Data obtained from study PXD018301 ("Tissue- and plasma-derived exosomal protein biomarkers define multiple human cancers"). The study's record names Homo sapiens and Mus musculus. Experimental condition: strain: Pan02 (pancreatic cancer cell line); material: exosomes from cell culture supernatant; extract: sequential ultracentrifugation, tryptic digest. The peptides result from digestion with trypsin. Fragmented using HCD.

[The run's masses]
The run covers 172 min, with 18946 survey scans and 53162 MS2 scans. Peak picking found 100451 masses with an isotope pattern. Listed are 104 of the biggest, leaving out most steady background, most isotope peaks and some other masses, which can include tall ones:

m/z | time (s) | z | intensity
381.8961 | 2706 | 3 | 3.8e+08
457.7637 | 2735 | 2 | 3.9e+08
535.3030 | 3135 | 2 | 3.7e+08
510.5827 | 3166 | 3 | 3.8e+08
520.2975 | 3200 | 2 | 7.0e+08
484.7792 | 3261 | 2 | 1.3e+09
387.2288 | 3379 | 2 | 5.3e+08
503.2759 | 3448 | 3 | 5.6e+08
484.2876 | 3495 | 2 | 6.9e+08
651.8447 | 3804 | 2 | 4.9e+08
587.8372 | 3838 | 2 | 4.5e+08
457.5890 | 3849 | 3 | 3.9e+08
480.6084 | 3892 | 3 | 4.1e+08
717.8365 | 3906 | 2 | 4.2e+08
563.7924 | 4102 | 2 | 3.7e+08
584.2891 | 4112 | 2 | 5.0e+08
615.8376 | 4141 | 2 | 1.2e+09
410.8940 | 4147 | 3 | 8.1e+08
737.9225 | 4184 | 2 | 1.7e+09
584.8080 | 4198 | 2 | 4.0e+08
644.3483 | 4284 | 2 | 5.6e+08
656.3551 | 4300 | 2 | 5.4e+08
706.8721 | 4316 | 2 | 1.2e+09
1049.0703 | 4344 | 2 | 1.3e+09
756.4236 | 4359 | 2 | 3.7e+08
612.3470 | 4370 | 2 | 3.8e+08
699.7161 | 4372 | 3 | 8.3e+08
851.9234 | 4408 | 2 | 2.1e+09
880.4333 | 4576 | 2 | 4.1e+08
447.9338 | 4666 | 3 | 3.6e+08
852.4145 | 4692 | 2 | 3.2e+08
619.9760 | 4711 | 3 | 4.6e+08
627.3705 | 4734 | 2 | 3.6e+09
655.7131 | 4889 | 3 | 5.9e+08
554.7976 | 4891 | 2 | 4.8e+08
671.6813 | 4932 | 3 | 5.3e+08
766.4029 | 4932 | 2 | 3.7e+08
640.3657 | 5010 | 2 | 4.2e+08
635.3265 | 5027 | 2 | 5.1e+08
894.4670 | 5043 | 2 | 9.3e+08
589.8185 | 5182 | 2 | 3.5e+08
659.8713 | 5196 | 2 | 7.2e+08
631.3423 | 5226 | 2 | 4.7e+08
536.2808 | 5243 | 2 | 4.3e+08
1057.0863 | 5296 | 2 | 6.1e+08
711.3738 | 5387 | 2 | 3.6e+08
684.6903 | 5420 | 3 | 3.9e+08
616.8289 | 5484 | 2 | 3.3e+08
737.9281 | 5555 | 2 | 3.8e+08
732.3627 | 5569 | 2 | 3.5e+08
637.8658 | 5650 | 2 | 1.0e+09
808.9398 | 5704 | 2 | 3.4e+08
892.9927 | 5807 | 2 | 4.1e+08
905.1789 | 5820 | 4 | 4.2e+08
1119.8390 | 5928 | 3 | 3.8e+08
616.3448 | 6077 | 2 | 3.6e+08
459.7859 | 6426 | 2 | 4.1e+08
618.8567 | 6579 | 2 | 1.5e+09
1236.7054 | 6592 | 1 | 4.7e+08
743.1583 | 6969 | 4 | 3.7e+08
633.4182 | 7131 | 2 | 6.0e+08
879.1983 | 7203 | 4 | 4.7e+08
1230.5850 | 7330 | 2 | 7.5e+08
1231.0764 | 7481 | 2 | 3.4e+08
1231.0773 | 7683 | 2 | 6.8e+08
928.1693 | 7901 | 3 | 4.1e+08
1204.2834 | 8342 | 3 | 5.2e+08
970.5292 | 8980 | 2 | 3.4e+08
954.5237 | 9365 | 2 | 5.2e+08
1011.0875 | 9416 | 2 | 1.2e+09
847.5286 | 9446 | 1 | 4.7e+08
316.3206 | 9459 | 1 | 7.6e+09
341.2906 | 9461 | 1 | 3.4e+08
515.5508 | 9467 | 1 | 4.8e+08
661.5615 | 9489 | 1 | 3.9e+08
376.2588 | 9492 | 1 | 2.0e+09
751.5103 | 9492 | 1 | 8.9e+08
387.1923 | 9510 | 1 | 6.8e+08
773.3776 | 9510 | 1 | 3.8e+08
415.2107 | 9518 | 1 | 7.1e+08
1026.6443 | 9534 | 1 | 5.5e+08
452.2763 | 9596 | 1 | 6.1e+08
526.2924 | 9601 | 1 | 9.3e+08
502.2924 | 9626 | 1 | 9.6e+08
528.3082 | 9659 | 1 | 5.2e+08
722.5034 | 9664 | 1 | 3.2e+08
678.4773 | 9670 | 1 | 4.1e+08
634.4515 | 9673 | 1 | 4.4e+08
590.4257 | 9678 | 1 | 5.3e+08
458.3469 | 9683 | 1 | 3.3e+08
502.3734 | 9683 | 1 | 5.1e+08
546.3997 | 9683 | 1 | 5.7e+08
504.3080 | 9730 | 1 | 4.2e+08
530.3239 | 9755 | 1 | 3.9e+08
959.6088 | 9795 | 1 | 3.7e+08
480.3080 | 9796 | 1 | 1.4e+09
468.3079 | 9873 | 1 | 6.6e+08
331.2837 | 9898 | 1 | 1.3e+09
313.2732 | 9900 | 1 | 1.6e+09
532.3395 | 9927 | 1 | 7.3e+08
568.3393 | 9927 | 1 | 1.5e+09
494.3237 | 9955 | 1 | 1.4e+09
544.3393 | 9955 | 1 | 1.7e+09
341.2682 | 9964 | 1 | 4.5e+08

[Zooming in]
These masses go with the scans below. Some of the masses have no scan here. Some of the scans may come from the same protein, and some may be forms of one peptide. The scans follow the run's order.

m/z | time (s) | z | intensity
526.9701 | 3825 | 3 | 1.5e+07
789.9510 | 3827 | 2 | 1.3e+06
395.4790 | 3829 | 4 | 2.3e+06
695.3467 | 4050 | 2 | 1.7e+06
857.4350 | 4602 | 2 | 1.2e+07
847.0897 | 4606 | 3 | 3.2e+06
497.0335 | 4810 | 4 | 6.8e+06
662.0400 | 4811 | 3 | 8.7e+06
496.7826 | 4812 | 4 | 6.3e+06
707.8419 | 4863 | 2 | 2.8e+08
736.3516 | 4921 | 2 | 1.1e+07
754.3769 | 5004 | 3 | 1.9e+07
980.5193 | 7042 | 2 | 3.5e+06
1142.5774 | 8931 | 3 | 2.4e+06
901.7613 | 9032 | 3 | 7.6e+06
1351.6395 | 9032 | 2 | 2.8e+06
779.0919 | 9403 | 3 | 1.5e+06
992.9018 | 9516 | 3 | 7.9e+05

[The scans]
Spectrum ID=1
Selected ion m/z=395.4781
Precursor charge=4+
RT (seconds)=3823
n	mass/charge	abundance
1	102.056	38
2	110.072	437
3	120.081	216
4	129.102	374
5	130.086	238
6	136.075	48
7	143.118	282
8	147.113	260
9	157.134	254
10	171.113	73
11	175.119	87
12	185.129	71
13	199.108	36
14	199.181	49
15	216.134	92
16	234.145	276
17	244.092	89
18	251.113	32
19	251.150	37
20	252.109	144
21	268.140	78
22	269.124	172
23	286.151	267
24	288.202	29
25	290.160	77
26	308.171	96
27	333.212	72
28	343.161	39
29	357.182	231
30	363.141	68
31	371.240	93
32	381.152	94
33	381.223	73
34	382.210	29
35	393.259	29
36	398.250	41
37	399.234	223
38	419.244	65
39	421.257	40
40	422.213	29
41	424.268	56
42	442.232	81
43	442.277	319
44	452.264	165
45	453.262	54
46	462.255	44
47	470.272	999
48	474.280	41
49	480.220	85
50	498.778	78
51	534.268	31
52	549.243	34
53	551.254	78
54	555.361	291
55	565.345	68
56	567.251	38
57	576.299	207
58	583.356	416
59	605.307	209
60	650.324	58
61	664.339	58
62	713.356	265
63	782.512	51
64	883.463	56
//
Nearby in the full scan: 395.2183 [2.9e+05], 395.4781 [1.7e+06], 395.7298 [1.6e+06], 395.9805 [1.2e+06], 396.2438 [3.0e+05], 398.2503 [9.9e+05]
Top hit: ERLAILGIHNEVSK, 0.99
Labelled peaks: 102.056 is a1, 110.072 is immonium H, 129.102 is y1-H2O, 130.086 is y1-NH3, 143.118 is internal LG-CO, 147.113 is y1, 157.134 is internal LA-CO, 171.113 is internal LG, 185.129 is internal LA, 216.134 is y2-H2O, 234.145 is y2, 244.092 is internal NE, 251.150 is internal IH, 252.109 is internal HN, 268.140 is b2-H2O, 269.124 is b2-NH3, 286.151 is b2, 308.171 is internal GIH, 333.212 is y3, 343.161 is internal NEV, 357.182 is y6²⁺, 363.141 is internal HNE-H2O, 371.240 is a3, 381.152 is internal HNE, 381.223 is b3-H2O, 382.210 is b3-NH3, 399.234 is b3, 421.257 is internal LGIH, 422.213 is internal GIHN, 442.232 is y8²⁺, 442.277 is a4, 452.264 is b4-H2O, 462.255 is y4, 470.272 is b4, 480.220 is internal HNEV, 498.778 is y9²⁺, 555.361 is a5, 565.345 is b5-H2O, 576.299 is y5, 583.356 is b5, 713.356 is y6, 883.463 is y8

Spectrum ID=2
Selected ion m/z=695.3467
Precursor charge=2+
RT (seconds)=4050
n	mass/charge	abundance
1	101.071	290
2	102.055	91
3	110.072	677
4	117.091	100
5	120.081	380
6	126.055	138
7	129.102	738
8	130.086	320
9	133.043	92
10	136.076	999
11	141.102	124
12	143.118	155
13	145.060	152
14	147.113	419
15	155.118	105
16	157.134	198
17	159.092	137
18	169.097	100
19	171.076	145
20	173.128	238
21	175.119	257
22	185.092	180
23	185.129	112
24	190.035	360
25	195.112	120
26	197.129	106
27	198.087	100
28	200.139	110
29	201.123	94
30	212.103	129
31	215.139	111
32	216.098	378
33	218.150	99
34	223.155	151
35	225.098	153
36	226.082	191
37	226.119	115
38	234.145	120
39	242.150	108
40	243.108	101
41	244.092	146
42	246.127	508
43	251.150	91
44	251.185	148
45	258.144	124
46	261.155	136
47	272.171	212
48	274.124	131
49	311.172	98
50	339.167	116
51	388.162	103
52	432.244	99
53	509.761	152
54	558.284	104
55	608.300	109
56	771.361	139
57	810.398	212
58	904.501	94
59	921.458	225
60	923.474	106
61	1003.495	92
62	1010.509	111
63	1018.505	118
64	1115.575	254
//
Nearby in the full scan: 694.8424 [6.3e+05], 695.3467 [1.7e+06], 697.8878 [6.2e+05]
Top hit: no reliable match

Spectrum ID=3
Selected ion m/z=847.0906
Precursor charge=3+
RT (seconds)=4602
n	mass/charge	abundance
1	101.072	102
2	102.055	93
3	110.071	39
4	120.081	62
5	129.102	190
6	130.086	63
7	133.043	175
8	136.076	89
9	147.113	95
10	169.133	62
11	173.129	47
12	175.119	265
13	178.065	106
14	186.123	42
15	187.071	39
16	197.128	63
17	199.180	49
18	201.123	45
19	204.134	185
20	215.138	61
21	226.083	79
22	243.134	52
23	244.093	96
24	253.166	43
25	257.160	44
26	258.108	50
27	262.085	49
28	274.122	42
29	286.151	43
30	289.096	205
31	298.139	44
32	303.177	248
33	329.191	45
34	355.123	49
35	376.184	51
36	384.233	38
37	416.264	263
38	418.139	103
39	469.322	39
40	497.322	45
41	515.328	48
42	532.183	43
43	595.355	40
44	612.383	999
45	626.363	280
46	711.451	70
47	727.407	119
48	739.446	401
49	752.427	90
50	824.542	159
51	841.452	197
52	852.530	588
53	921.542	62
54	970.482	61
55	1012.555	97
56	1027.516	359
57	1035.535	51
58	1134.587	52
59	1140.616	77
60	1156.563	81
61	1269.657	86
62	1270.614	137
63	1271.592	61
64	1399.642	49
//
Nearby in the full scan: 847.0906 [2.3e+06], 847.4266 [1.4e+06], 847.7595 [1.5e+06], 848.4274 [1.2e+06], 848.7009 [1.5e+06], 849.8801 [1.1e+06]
Top hit: LRNIELIC[Carbamidomethyl]QENEGENDPVLQR, 0.99
Labelled peaks: 101.072 is immonium Q, 102.055 is immonium E, 133.043 is immonium C(cam), 169.133 is internal PV-CO, 175.119 is y1, 187.071 is internal EG, 197.128 is internal PV, 215.138 is internal IE-CO, 226.083 is internal EN-H2O, 243.134 is internal IE, 244.093 is internal EN, 253.166 is b2-NH3, 258.108 is internal QE, 274.122 is internal IC[Carbamidomethyl], 286.151 is y2-NH3, 289.096 is internal C[Carbamidomethyl]Q, 303.177 is y2, 384.233 is b3, 416.264 is y3, 418.139 is internal C[Carbamidomethyl]QE, 469.322 is a4, 497.322 is b4, 515.328 is y4, 532.183 is internal C[Carbamidomethyl]QEN, 595.355 is y5-NH3, 612.383 is y5, 626.363 is b5, 711.451 is a6, 727.407 is y6, 739.446 is b6, 841.452 is y7, 852.530 is b7, 970.482 is y8, 1012.555 is b8, 1027.516 is y9, 1140.616 is b9, 1156.563 is y10, 1269.657 is b10, 1270.614 is y11, 1399.642 is y12

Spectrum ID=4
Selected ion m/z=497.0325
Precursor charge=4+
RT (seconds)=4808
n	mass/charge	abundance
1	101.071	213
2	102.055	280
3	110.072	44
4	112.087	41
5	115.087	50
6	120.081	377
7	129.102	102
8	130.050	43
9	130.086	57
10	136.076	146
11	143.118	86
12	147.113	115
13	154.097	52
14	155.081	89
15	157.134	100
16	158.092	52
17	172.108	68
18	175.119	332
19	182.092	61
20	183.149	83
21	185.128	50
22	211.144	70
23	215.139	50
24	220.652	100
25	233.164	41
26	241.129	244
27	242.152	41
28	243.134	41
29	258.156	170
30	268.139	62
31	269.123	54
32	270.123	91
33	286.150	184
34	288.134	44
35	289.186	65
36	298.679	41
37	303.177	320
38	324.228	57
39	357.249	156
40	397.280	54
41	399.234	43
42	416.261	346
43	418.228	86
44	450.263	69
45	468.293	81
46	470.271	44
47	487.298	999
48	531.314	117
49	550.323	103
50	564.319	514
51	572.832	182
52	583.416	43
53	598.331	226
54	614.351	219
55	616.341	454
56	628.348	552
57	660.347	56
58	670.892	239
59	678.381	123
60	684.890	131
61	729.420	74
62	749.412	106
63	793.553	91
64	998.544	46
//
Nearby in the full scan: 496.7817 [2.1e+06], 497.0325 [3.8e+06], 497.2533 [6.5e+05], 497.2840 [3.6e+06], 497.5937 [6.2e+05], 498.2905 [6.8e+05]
Top hit: TRPLQFRVEQLEALQR selected as M+1, 0.99
Labelled peaks: 101.071 is immonium Q, 102.055 is immonium E, 112.087 is immonium R-NH3, 120.081 is immonium F, 157.134 is internal AL-CO, 158.092 is y1-NH3, 175.119 is y1, 183.149 is internal PL-CO, 185.128 is internal AL, 211.144 is internal PL, 215.139 is internal LE-CO, 241.129 is b2-NH3, 243.134 is internal LE, 258.156 is b2, 286.150 is y2-NH3, 298.679 is b5²⁺, 303.177 is y2, 399.234 is y3-NH3, 416.261 is y3, 450.263 is b7²⁺, 468.293 is b4, 470.271 is y4-NH3, 487.298 is y4, 564.319 is b9²⁺, 598.331 is y5-H2O, 616.341 is y5, 628.348 is b10²⁺, 684.890 is b11²⁺, 729.420 is y6, 749.412 is b12²⁺

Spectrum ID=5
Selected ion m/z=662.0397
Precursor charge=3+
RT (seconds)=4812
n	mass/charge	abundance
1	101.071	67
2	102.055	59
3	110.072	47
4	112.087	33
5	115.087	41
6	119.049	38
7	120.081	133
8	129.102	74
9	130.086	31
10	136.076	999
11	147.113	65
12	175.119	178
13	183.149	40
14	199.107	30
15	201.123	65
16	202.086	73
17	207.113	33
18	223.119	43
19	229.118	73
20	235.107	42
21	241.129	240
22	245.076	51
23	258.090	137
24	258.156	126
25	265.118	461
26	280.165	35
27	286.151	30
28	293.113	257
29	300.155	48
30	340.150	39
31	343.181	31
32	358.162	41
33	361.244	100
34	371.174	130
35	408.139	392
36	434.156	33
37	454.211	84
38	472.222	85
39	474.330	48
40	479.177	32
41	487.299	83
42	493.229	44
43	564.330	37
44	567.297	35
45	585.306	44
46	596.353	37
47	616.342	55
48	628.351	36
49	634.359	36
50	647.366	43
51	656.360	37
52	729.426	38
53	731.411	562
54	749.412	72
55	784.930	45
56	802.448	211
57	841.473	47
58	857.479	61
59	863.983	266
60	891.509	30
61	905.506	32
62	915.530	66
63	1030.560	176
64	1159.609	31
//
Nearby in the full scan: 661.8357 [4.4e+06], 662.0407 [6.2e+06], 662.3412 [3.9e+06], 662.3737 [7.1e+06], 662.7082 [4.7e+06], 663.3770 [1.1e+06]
Top hit: TRPLQFRVEQLEALQR, 0.99
Labelled peaks: 101.071 is immonium Q, 102.055 is immonium E, 112.087 is immonium R-NH3, 120.081 is immonium F, 175.119 is y1, 241.129 is b2-NH3, 258.156 is b2, 286.151 is y2-NH3, 487.299 is y4, 596.353 is b5, 616.342 is y5, 628.351 is b10²⁺, 656.360 is parent-NH3³⁺, 729.426 is y6, 749.412 is b12²⁺, 784.930 is b13²⁺, 841.473 is b14²⁺, 857.479 is y7, 863.983 is y14²⁺, 905.506 is b15²⁺
Probably co-isolated: YEDLAPC[Carbamidomethyl]ITLK/2 at m/z 661.84, with 147.113 is y1, 293.113 is b2, 361.244 is y3, 408.139 is b3, 474.330 is y4, 634.359 is y5, 731.411 is y6, 802.448 is y7, 915.530 is y8, 1030.560 is y9, 1159.609 is y10

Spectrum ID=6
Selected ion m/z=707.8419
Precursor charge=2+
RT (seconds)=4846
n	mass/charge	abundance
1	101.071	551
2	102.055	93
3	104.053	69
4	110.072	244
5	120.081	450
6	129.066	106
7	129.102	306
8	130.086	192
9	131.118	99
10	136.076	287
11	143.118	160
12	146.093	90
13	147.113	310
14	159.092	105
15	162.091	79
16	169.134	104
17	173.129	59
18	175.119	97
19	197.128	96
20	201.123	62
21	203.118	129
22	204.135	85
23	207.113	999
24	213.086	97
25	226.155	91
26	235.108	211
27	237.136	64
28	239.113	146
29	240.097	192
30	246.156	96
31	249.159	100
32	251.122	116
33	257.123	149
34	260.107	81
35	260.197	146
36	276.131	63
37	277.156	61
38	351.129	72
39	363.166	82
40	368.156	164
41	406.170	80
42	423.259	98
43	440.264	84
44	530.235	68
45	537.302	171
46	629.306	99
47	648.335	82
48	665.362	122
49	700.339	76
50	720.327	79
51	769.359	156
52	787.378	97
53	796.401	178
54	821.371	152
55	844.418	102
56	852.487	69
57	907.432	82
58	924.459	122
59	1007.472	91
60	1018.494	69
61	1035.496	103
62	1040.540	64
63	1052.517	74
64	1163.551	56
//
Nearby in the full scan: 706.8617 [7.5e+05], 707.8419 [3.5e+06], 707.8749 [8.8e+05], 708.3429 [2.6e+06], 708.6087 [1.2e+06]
Top hit: SFQQQMQNYLK, 0.99
Labelled peaks: 101.071 is immonium Q, 104.053 is immonium M, 120.081 is immonium F, 129.102 is y1-H2O, 130.086 is y1-NH3, 136.076 is immonium Y, 147.113 is y1, 207.113 is a2, 235.108 is b2, 249.159 is internal YL-CO, 257.123 is internal QQ, 260.107 is internal QM, 260.197 is y2, 277.156 is internal YL, 363.166 is b3, 406.170 is internal QNY, 423.259 is y3, 537.302 is y4, 648.335 is y5-NH3, 665.362 is y5, 796.401 is y6, 907.432 is y7-NH3, 924.459 is y7, 1035.496 is y8-NH3, 1052.517 is y8, 1163.551 is y9-NH3

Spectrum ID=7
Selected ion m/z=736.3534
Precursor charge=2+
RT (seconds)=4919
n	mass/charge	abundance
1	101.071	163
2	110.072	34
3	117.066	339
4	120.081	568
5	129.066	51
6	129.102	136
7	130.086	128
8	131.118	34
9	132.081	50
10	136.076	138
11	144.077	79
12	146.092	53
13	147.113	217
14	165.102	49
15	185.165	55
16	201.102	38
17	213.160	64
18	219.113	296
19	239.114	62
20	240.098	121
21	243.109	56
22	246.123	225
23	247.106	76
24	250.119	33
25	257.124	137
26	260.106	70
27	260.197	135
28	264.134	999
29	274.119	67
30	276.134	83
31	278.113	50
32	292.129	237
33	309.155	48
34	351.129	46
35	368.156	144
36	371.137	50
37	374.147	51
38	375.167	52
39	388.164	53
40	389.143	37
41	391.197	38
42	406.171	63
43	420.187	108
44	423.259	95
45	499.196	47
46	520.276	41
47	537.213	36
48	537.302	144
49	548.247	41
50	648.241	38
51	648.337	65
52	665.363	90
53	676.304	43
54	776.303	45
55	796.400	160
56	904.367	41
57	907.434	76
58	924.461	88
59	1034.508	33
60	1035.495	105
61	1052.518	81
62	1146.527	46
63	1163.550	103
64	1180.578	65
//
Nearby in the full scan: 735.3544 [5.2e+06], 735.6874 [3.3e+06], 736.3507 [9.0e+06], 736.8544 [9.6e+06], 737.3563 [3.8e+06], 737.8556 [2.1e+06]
Compared with scan 6, this peptide measures about 57.02 Da heavier. Shared peaks include scan 6's y1, y2, y3, y4, y5, y6, y7 and y8. Shifted by that mass: scan 6's b2 to 292.129, b3 to 420.187.
Top hit: [Carbamidomethyl]-SFQQQMQNYLK, 0.70
Labelled peaks: 101.071 is immonium Q, 117.066 is a1, 120.081 is immonium F, 129.102 is y1-H2O, 130.086 is y1-NH3, 136.076 is immonium Y, 147.113 is y1, 243.109 is internal QN, 250.119 is internal NY-CO, 257.124 is internal QQ, 260.106 is internal QM, 260.197 is y2, 264.134 is a2, 274.119 is b2-H2O, 276.134 is internal FQ, 278.113 is internal NY, 292.129 is b2, 374.147 is internal MQN, 388.164 is internal QQM, 391.197 is internal NYL, 406.171 is internal QNY, 420.187 is b3, 423.259 is y3, 520.276 is y4-NH3, 537.213 is internal MQNY, 537.302 is y4, 548.247 is b4, 648.337 is y5-NH3, 665.363 is y5, 676.304 is b5, 796.400 is y6, 907.434 is y7-NH3, 924.461 is y7, 1035.495 is y8-NH3, 1052.518 is y8, 1163.550 is y9-NH3, 1180.578 is y9

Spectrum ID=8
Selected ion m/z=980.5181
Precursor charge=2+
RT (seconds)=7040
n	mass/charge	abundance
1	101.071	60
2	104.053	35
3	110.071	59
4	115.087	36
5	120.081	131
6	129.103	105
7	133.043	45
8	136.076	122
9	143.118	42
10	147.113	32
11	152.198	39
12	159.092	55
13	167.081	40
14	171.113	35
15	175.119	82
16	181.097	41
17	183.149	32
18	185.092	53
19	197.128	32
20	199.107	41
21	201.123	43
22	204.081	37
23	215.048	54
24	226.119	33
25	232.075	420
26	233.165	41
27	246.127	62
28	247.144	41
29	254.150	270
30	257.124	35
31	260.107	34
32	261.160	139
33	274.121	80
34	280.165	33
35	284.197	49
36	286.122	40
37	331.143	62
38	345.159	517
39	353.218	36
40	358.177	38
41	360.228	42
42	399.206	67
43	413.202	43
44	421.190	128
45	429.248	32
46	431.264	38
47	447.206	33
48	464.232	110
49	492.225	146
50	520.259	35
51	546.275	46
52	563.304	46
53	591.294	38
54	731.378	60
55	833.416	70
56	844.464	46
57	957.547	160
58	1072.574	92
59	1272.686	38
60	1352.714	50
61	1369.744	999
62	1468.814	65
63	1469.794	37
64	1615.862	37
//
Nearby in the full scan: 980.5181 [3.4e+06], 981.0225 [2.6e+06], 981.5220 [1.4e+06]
Top hit: AC[Carbamidomethyl]LFVPSIDVLNQNTLR, 0.98
Labelled peaks: 101.071 is immonium Q, 120.081 is immonium F, 133.043 is immonium C(cam), 167.081 is internal PS-H2O, 175.119 is y1, 185.092 is internal PS, 197.128 is internal VP, 201.123 is internal SI, 204.081 is a2, 232.075 is b2, 233.165 is internal LF-CO, 246.127 is internal C[Carbamidomethyl]L-CO, 247.144 is internal FV, 261.160 is internal LF, 274.121 is internal C[Carbamidomethyl]L, 345.159 is b3, 360.228 is internal LFV, 413.202 is internal PSID, 421.190 is internal C[Carbamidomethyl]LF, 464.232 is a4, 492.225 is b4, 520.259 is internal C[Carbamidomethyl]LFV, 563.304 is a5, 591.294 is b5, 957.547 is y8, 1072.574 is y9, 1272.686 is y11, 1352.714 is y12-NH3, 1369.744 is y12, 1468.814 is y13, 1615.862 is y14

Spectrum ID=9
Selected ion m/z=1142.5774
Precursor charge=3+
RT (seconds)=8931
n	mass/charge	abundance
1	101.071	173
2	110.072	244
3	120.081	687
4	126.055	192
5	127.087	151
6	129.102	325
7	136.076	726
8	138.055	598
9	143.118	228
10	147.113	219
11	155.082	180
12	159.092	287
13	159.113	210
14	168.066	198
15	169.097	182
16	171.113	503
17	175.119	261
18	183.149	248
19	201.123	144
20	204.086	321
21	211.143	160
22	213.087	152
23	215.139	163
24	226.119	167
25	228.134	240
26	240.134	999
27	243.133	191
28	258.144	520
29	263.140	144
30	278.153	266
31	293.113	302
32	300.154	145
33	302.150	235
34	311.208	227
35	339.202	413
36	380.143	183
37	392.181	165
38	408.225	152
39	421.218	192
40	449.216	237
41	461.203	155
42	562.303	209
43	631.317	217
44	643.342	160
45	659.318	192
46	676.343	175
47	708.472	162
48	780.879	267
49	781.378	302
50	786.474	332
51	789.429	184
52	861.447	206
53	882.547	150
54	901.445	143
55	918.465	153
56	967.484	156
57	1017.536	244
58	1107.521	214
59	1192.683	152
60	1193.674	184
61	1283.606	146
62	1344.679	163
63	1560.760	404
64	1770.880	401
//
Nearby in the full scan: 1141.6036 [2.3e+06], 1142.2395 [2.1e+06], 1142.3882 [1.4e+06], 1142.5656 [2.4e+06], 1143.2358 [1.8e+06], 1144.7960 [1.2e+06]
Top hit: VASVYESPGFFLNLEPIPGALDALREMNDMK selected as M+2, 0.90
Labelled peaks: 120.081 is immonium F, 129.102 is y1-H2O, 136.076 is immonium Y, 143.118 is a2, 147.113 is y1, 171.113 is b2, 226.119 is internal PGA, 240.134 is b3-H2O, 258.144 is b3, 278.153 is y2, 300.154 is internal ALD, 302.150 is internal PGF, 339.202 is b4-H2O, 380.143 is internal YES, 392.181 is internal VYE, 408.225 is internal FFL, 449.216 is internal PGFF, 562.303 is internal PGFFL, 659.318 is y11-H2O²⁺, 676.343 is internal PGFFLN, 780.879 is y14²⁺, 781.378 is y14²⁺ M+1, 1107.521 is y9, 1344.679 is y24²⁺, 1560.760 is y14, 1770.880 is y16

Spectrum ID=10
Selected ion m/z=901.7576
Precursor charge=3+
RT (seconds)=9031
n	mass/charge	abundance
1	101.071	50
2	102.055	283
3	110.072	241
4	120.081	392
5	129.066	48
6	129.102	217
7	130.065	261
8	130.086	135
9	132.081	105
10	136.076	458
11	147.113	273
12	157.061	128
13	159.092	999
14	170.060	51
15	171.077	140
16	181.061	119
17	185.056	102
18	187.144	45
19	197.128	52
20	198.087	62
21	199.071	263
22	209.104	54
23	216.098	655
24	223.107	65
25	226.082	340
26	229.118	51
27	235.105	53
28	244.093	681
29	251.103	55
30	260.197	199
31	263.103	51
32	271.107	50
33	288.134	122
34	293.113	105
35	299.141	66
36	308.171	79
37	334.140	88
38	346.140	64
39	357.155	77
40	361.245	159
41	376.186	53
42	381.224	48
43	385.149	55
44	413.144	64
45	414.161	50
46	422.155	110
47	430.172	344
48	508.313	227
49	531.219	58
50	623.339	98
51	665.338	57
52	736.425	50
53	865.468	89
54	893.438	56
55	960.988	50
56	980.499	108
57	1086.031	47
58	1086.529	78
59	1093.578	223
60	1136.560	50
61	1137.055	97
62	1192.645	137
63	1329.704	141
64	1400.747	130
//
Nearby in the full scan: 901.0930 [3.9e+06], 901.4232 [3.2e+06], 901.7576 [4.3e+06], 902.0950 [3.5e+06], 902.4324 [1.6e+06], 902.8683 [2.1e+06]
Top hit: NEWTSYYEEVAHVLDEIDFTIK selected as M+2, 0.99
Labelled peaks: 102.055 is immonium E, 110.072 is immonium H, 120.081 is immonium F, 129.102 is y1-H2O, 130.086 is y1-NH3, 136.076 is immonium Y, 147.113 is y1, 159.092 is immonium W, 209.104 is internal AH, 216.098 is a2, 223.107 is internal SY-CO, 226.082 is b2-H2O, 229.118 is internal EV, 244.093 is b2, 251.103 is internal SY, 260.197 is y2, 263.103 is internal DF, 288.134 is internal WT, 293.113 is internal YE, 308.171 is internal VAH, 361.245 is y3, 376.186 is internal IDF, 413.144 is b3-NH3, 422.155 is internal YEE, 430.172 is b3, 508.313 is y4, 531.219 is b4, 623.339 is y5, 736.425 is y6, 865.468 is y7, 960.988 is y16²⁺, 980.499 is y8, 1086.031 is y18²⁺, 1086.529 is y18²⁺ M+1, 1093.578 is y9, 1136.560 is y19²⁺, 1137.055 is y19²⁺ M+1, 1192.645 is y10, 1329.704 is y11, 1400.747 is y12

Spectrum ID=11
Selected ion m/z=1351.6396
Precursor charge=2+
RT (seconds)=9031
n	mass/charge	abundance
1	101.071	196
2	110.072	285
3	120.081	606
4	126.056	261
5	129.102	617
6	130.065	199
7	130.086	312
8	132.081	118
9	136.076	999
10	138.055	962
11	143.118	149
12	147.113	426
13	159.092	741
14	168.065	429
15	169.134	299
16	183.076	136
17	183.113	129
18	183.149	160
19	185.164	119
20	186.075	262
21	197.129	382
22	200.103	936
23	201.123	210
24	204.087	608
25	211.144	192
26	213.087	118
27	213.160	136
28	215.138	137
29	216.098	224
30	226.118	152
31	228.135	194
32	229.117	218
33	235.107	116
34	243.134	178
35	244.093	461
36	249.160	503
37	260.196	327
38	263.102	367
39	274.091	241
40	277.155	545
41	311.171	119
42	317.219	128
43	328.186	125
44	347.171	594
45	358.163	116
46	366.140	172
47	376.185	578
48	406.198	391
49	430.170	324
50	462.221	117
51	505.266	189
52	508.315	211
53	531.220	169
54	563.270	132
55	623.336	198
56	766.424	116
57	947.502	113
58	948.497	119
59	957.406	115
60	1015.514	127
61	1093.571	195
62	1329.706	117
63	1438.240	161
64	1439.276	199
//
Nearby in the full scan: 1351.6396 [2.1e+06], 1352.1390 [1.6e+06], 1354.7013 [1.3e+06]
Top hit: NEWTSYYEEVAHVLDEIDFTIK selected as M+1, 0.90
Labelled peaks: 110.072 is immonium H, 120.081 is immonium F, 129.102 is y1-H2O, 130.086 is y1-NH3, 136.076 is immonium Y, 147.113 is y1, 159.092 is immonium W, 216.098 is a2, 244.093 is b2, 260.196 is y2, 328.186 is internal VLD, 358.163 is internal EEV, 376.185 is internal IDF, 430.170 is b3, 508.315 is y4, 531.220 is b4, 623.336 is y5, 1093.571 is y9, 1329.706 is y11

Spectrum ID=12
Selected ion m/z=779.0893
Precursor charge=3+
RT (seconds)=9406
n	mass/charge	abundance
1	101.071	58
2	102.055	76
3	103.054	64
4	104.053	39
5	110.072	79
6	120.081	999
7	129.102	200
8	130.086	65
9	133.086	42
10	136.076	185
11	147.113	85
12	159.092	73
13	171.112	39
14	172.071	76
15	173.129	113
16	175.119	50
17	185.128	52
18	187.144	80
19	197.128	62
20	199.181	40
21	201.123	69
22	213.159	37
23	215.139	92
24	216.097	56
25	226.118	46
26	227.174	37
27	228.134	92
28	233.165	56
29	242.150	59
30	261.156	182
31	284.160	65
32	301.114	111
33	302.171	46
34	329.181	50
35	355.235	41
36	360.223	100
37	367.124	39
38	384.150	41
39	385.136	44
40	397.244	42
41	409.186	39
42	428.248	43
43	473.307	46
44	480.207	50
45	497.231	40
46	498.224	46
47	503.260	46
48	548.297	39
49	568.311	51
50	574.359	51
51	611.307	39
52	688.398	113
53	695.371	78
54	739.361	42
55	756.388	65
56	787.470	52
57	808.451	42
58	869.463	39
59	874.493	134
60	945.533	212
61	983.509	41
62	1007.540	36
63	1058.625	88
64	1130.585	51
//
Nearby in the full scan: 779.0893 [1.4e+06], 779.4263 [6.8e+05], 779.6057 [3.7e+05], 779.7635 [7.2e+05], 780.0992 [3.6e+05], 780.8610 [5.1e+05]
Top hit: NGETLLGAINFFIASVNTLVNK, 0.99
Labelled peaks: 102.055 is immonium E, 120.081 is immonium F, 129.102 is y1-H2O, 130.086 is y1-NH3, 147.113 is y1, 171.112 is internal LG, 172.071 is b2, 185.128 is internal AI, 187.144 is internal TL-CO, 197.128 is internal TL-H2O, 199.181 is internal LL-CO, 213.159 is internal LV, 215.139 is internal TL, 216.097 is internal NT, 227.174 is internal LL, 228.134 is internal IN, 242.150 is internal LGA, 261.156 is y2, 301.114 is b3, 329.181 is internal NTL, 355.235 is internal LLGA, 360.223 is y3, 384.150 is b4-H2O, 385.136 is b4-NH3, 409.186 is internal NFF, 428.248 is internal VNTL, 473.307 is y4, 497.231 is b5-H2O, 498.224 is b5-NH3, 574.359 is y5, 611.307 is b6-NH3, 688.398 is y6, 739.361 is b8-NH3, 756.388 is b8, 787.470 is y7, 869.463 is b9, 874.493 is y8, 945.533 is y9, 983.509 is b10, 1058.625 is y10, 1130.585 is b11

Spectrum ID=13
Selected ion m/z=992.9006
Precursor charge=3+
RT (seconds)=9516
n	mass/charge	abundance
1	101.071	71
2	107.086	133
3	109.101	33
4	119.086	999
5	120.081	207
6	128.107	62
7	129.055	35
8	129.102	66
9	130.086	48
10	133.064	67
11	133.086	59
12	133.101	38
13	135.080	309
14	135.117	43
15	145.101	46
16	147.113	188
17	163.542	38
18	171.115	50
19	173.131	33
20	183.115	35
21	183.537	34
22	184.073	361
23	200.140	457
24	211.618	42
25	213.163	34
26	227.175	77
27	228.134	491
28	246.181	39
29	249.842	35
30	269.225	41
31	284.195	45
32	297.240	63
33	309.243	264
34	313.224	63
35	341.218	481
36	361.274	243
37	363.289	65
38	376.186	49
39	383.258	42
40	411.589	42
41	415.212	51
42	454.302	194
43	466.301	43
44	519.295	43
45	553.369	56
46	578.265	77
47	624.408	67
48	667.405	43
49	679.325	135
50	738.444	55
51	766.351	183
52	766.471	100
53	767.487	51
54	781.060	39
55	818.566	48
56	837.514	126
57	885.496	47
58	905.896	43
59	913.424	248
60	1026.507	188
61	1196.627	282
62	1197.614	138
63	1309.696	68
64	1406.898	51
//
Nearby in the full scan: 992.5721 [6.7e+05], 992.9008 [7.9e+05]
Top hit: NILLVAAAALGIAFVEVLGIIFSC[Carbamidomethyl]C[Carbamidomethyl]LVK selected as M+2, 0.99
Labelled peaks: 120.081 is immonium F, 129.102 is y1-H2O, 130.086 is y1-NH3, 147.113 is y1, 200.140 is a2, 227.175 is internal IL, 228.134 is b2, 246.181 is y2, 284.195 is internal LVA, 313.224 is a3, 341.218 is b3, 376.186 is internal FVE, 454.302 is b4, 519.295 is y4, 553.369 is b5, 624.408 is b6, 679.325 is y5, 766.351 is y6, 766.471 is b8, 837.514 is b9, 913.424 is y7, 1026.507 is y8, 1196.627 is y10, 1309.696 is y11

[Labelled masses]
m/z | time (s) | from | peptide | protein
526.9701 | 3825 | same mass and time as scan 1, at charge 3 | ERLAILGIHNEVSK | Actn1
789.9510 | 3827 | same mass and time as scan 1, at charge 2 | ERLAILGIHNEVSK | Actn1
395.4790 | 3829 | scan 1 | ERLAILGIHNEVSK | Actn1
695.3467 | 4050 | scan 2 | unlabelled | -
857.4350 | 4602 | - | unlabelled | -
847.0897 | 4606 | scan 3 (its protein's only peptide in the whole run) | LRNIELIC[Carbamidomethyl]QENEGENDPVLQR | Mapre1 (rests on one peptide)
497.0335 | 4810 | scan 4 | TRPLQFRVEQLEALQR selected as M+1 | Aldh3a1
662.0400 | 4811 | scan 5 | TRPLQFRVEQLEALQR | Aldh3a1
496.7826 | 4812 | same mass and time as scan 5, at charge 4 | TRPLQFRVEQLEALQR | Aldh3a1
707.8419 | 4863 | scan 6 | SFQQQMQNYLK | Cd63
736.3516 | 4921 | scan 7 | [Carbamidomethyl]-SFQQQMQNYLK (uncertain) | Cd63, if the peptide is right
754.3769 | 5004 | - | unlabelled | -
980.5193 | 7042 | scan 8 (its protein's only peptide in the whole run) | AC[Carbamidomethyl]LFVPSIDVLNQNTLR | EXT2 (rests on one peptide)
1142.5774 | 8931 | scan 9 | VASVYESPGFFLNLEPIPGALDALREMNDMK selected as M+2 | Nt5c
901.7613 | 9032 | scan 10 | NEWTSYYEEVAHVLDEIDFTIK selected as M+2 | Aldh3a1
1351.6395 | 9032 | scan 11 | NEWTSYYEEVAHVLDEIDFTIK selected as M+1 | Aldh3a1
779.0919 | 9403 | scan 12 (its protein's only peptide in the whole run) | NGETLLGAINFFIASVNTLVNK | Arfip1 (rests on one peptide)
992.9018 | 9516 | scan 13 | NILLVAAAALGIAFVEVLGIIFSC[Carbamidomethyl]C[Carbamidomethyl]LVK selected as M+2 | Cd63

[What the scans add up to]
- Scans 4, 5, 10 and 11: 2 peptides of Aldehyde dehydrogenase, dimeric NADP-preferring (Aldh3a1, P47739). These scans cover residues 20-35 and 55-76 of its 453 residues.
- Scans 6 and 13: 2 peptides of CD63 antigen (Cd63, P41731). These scans cover residues 118-128 and 202-229 of its 238 residues. Scan 7 may belong here too.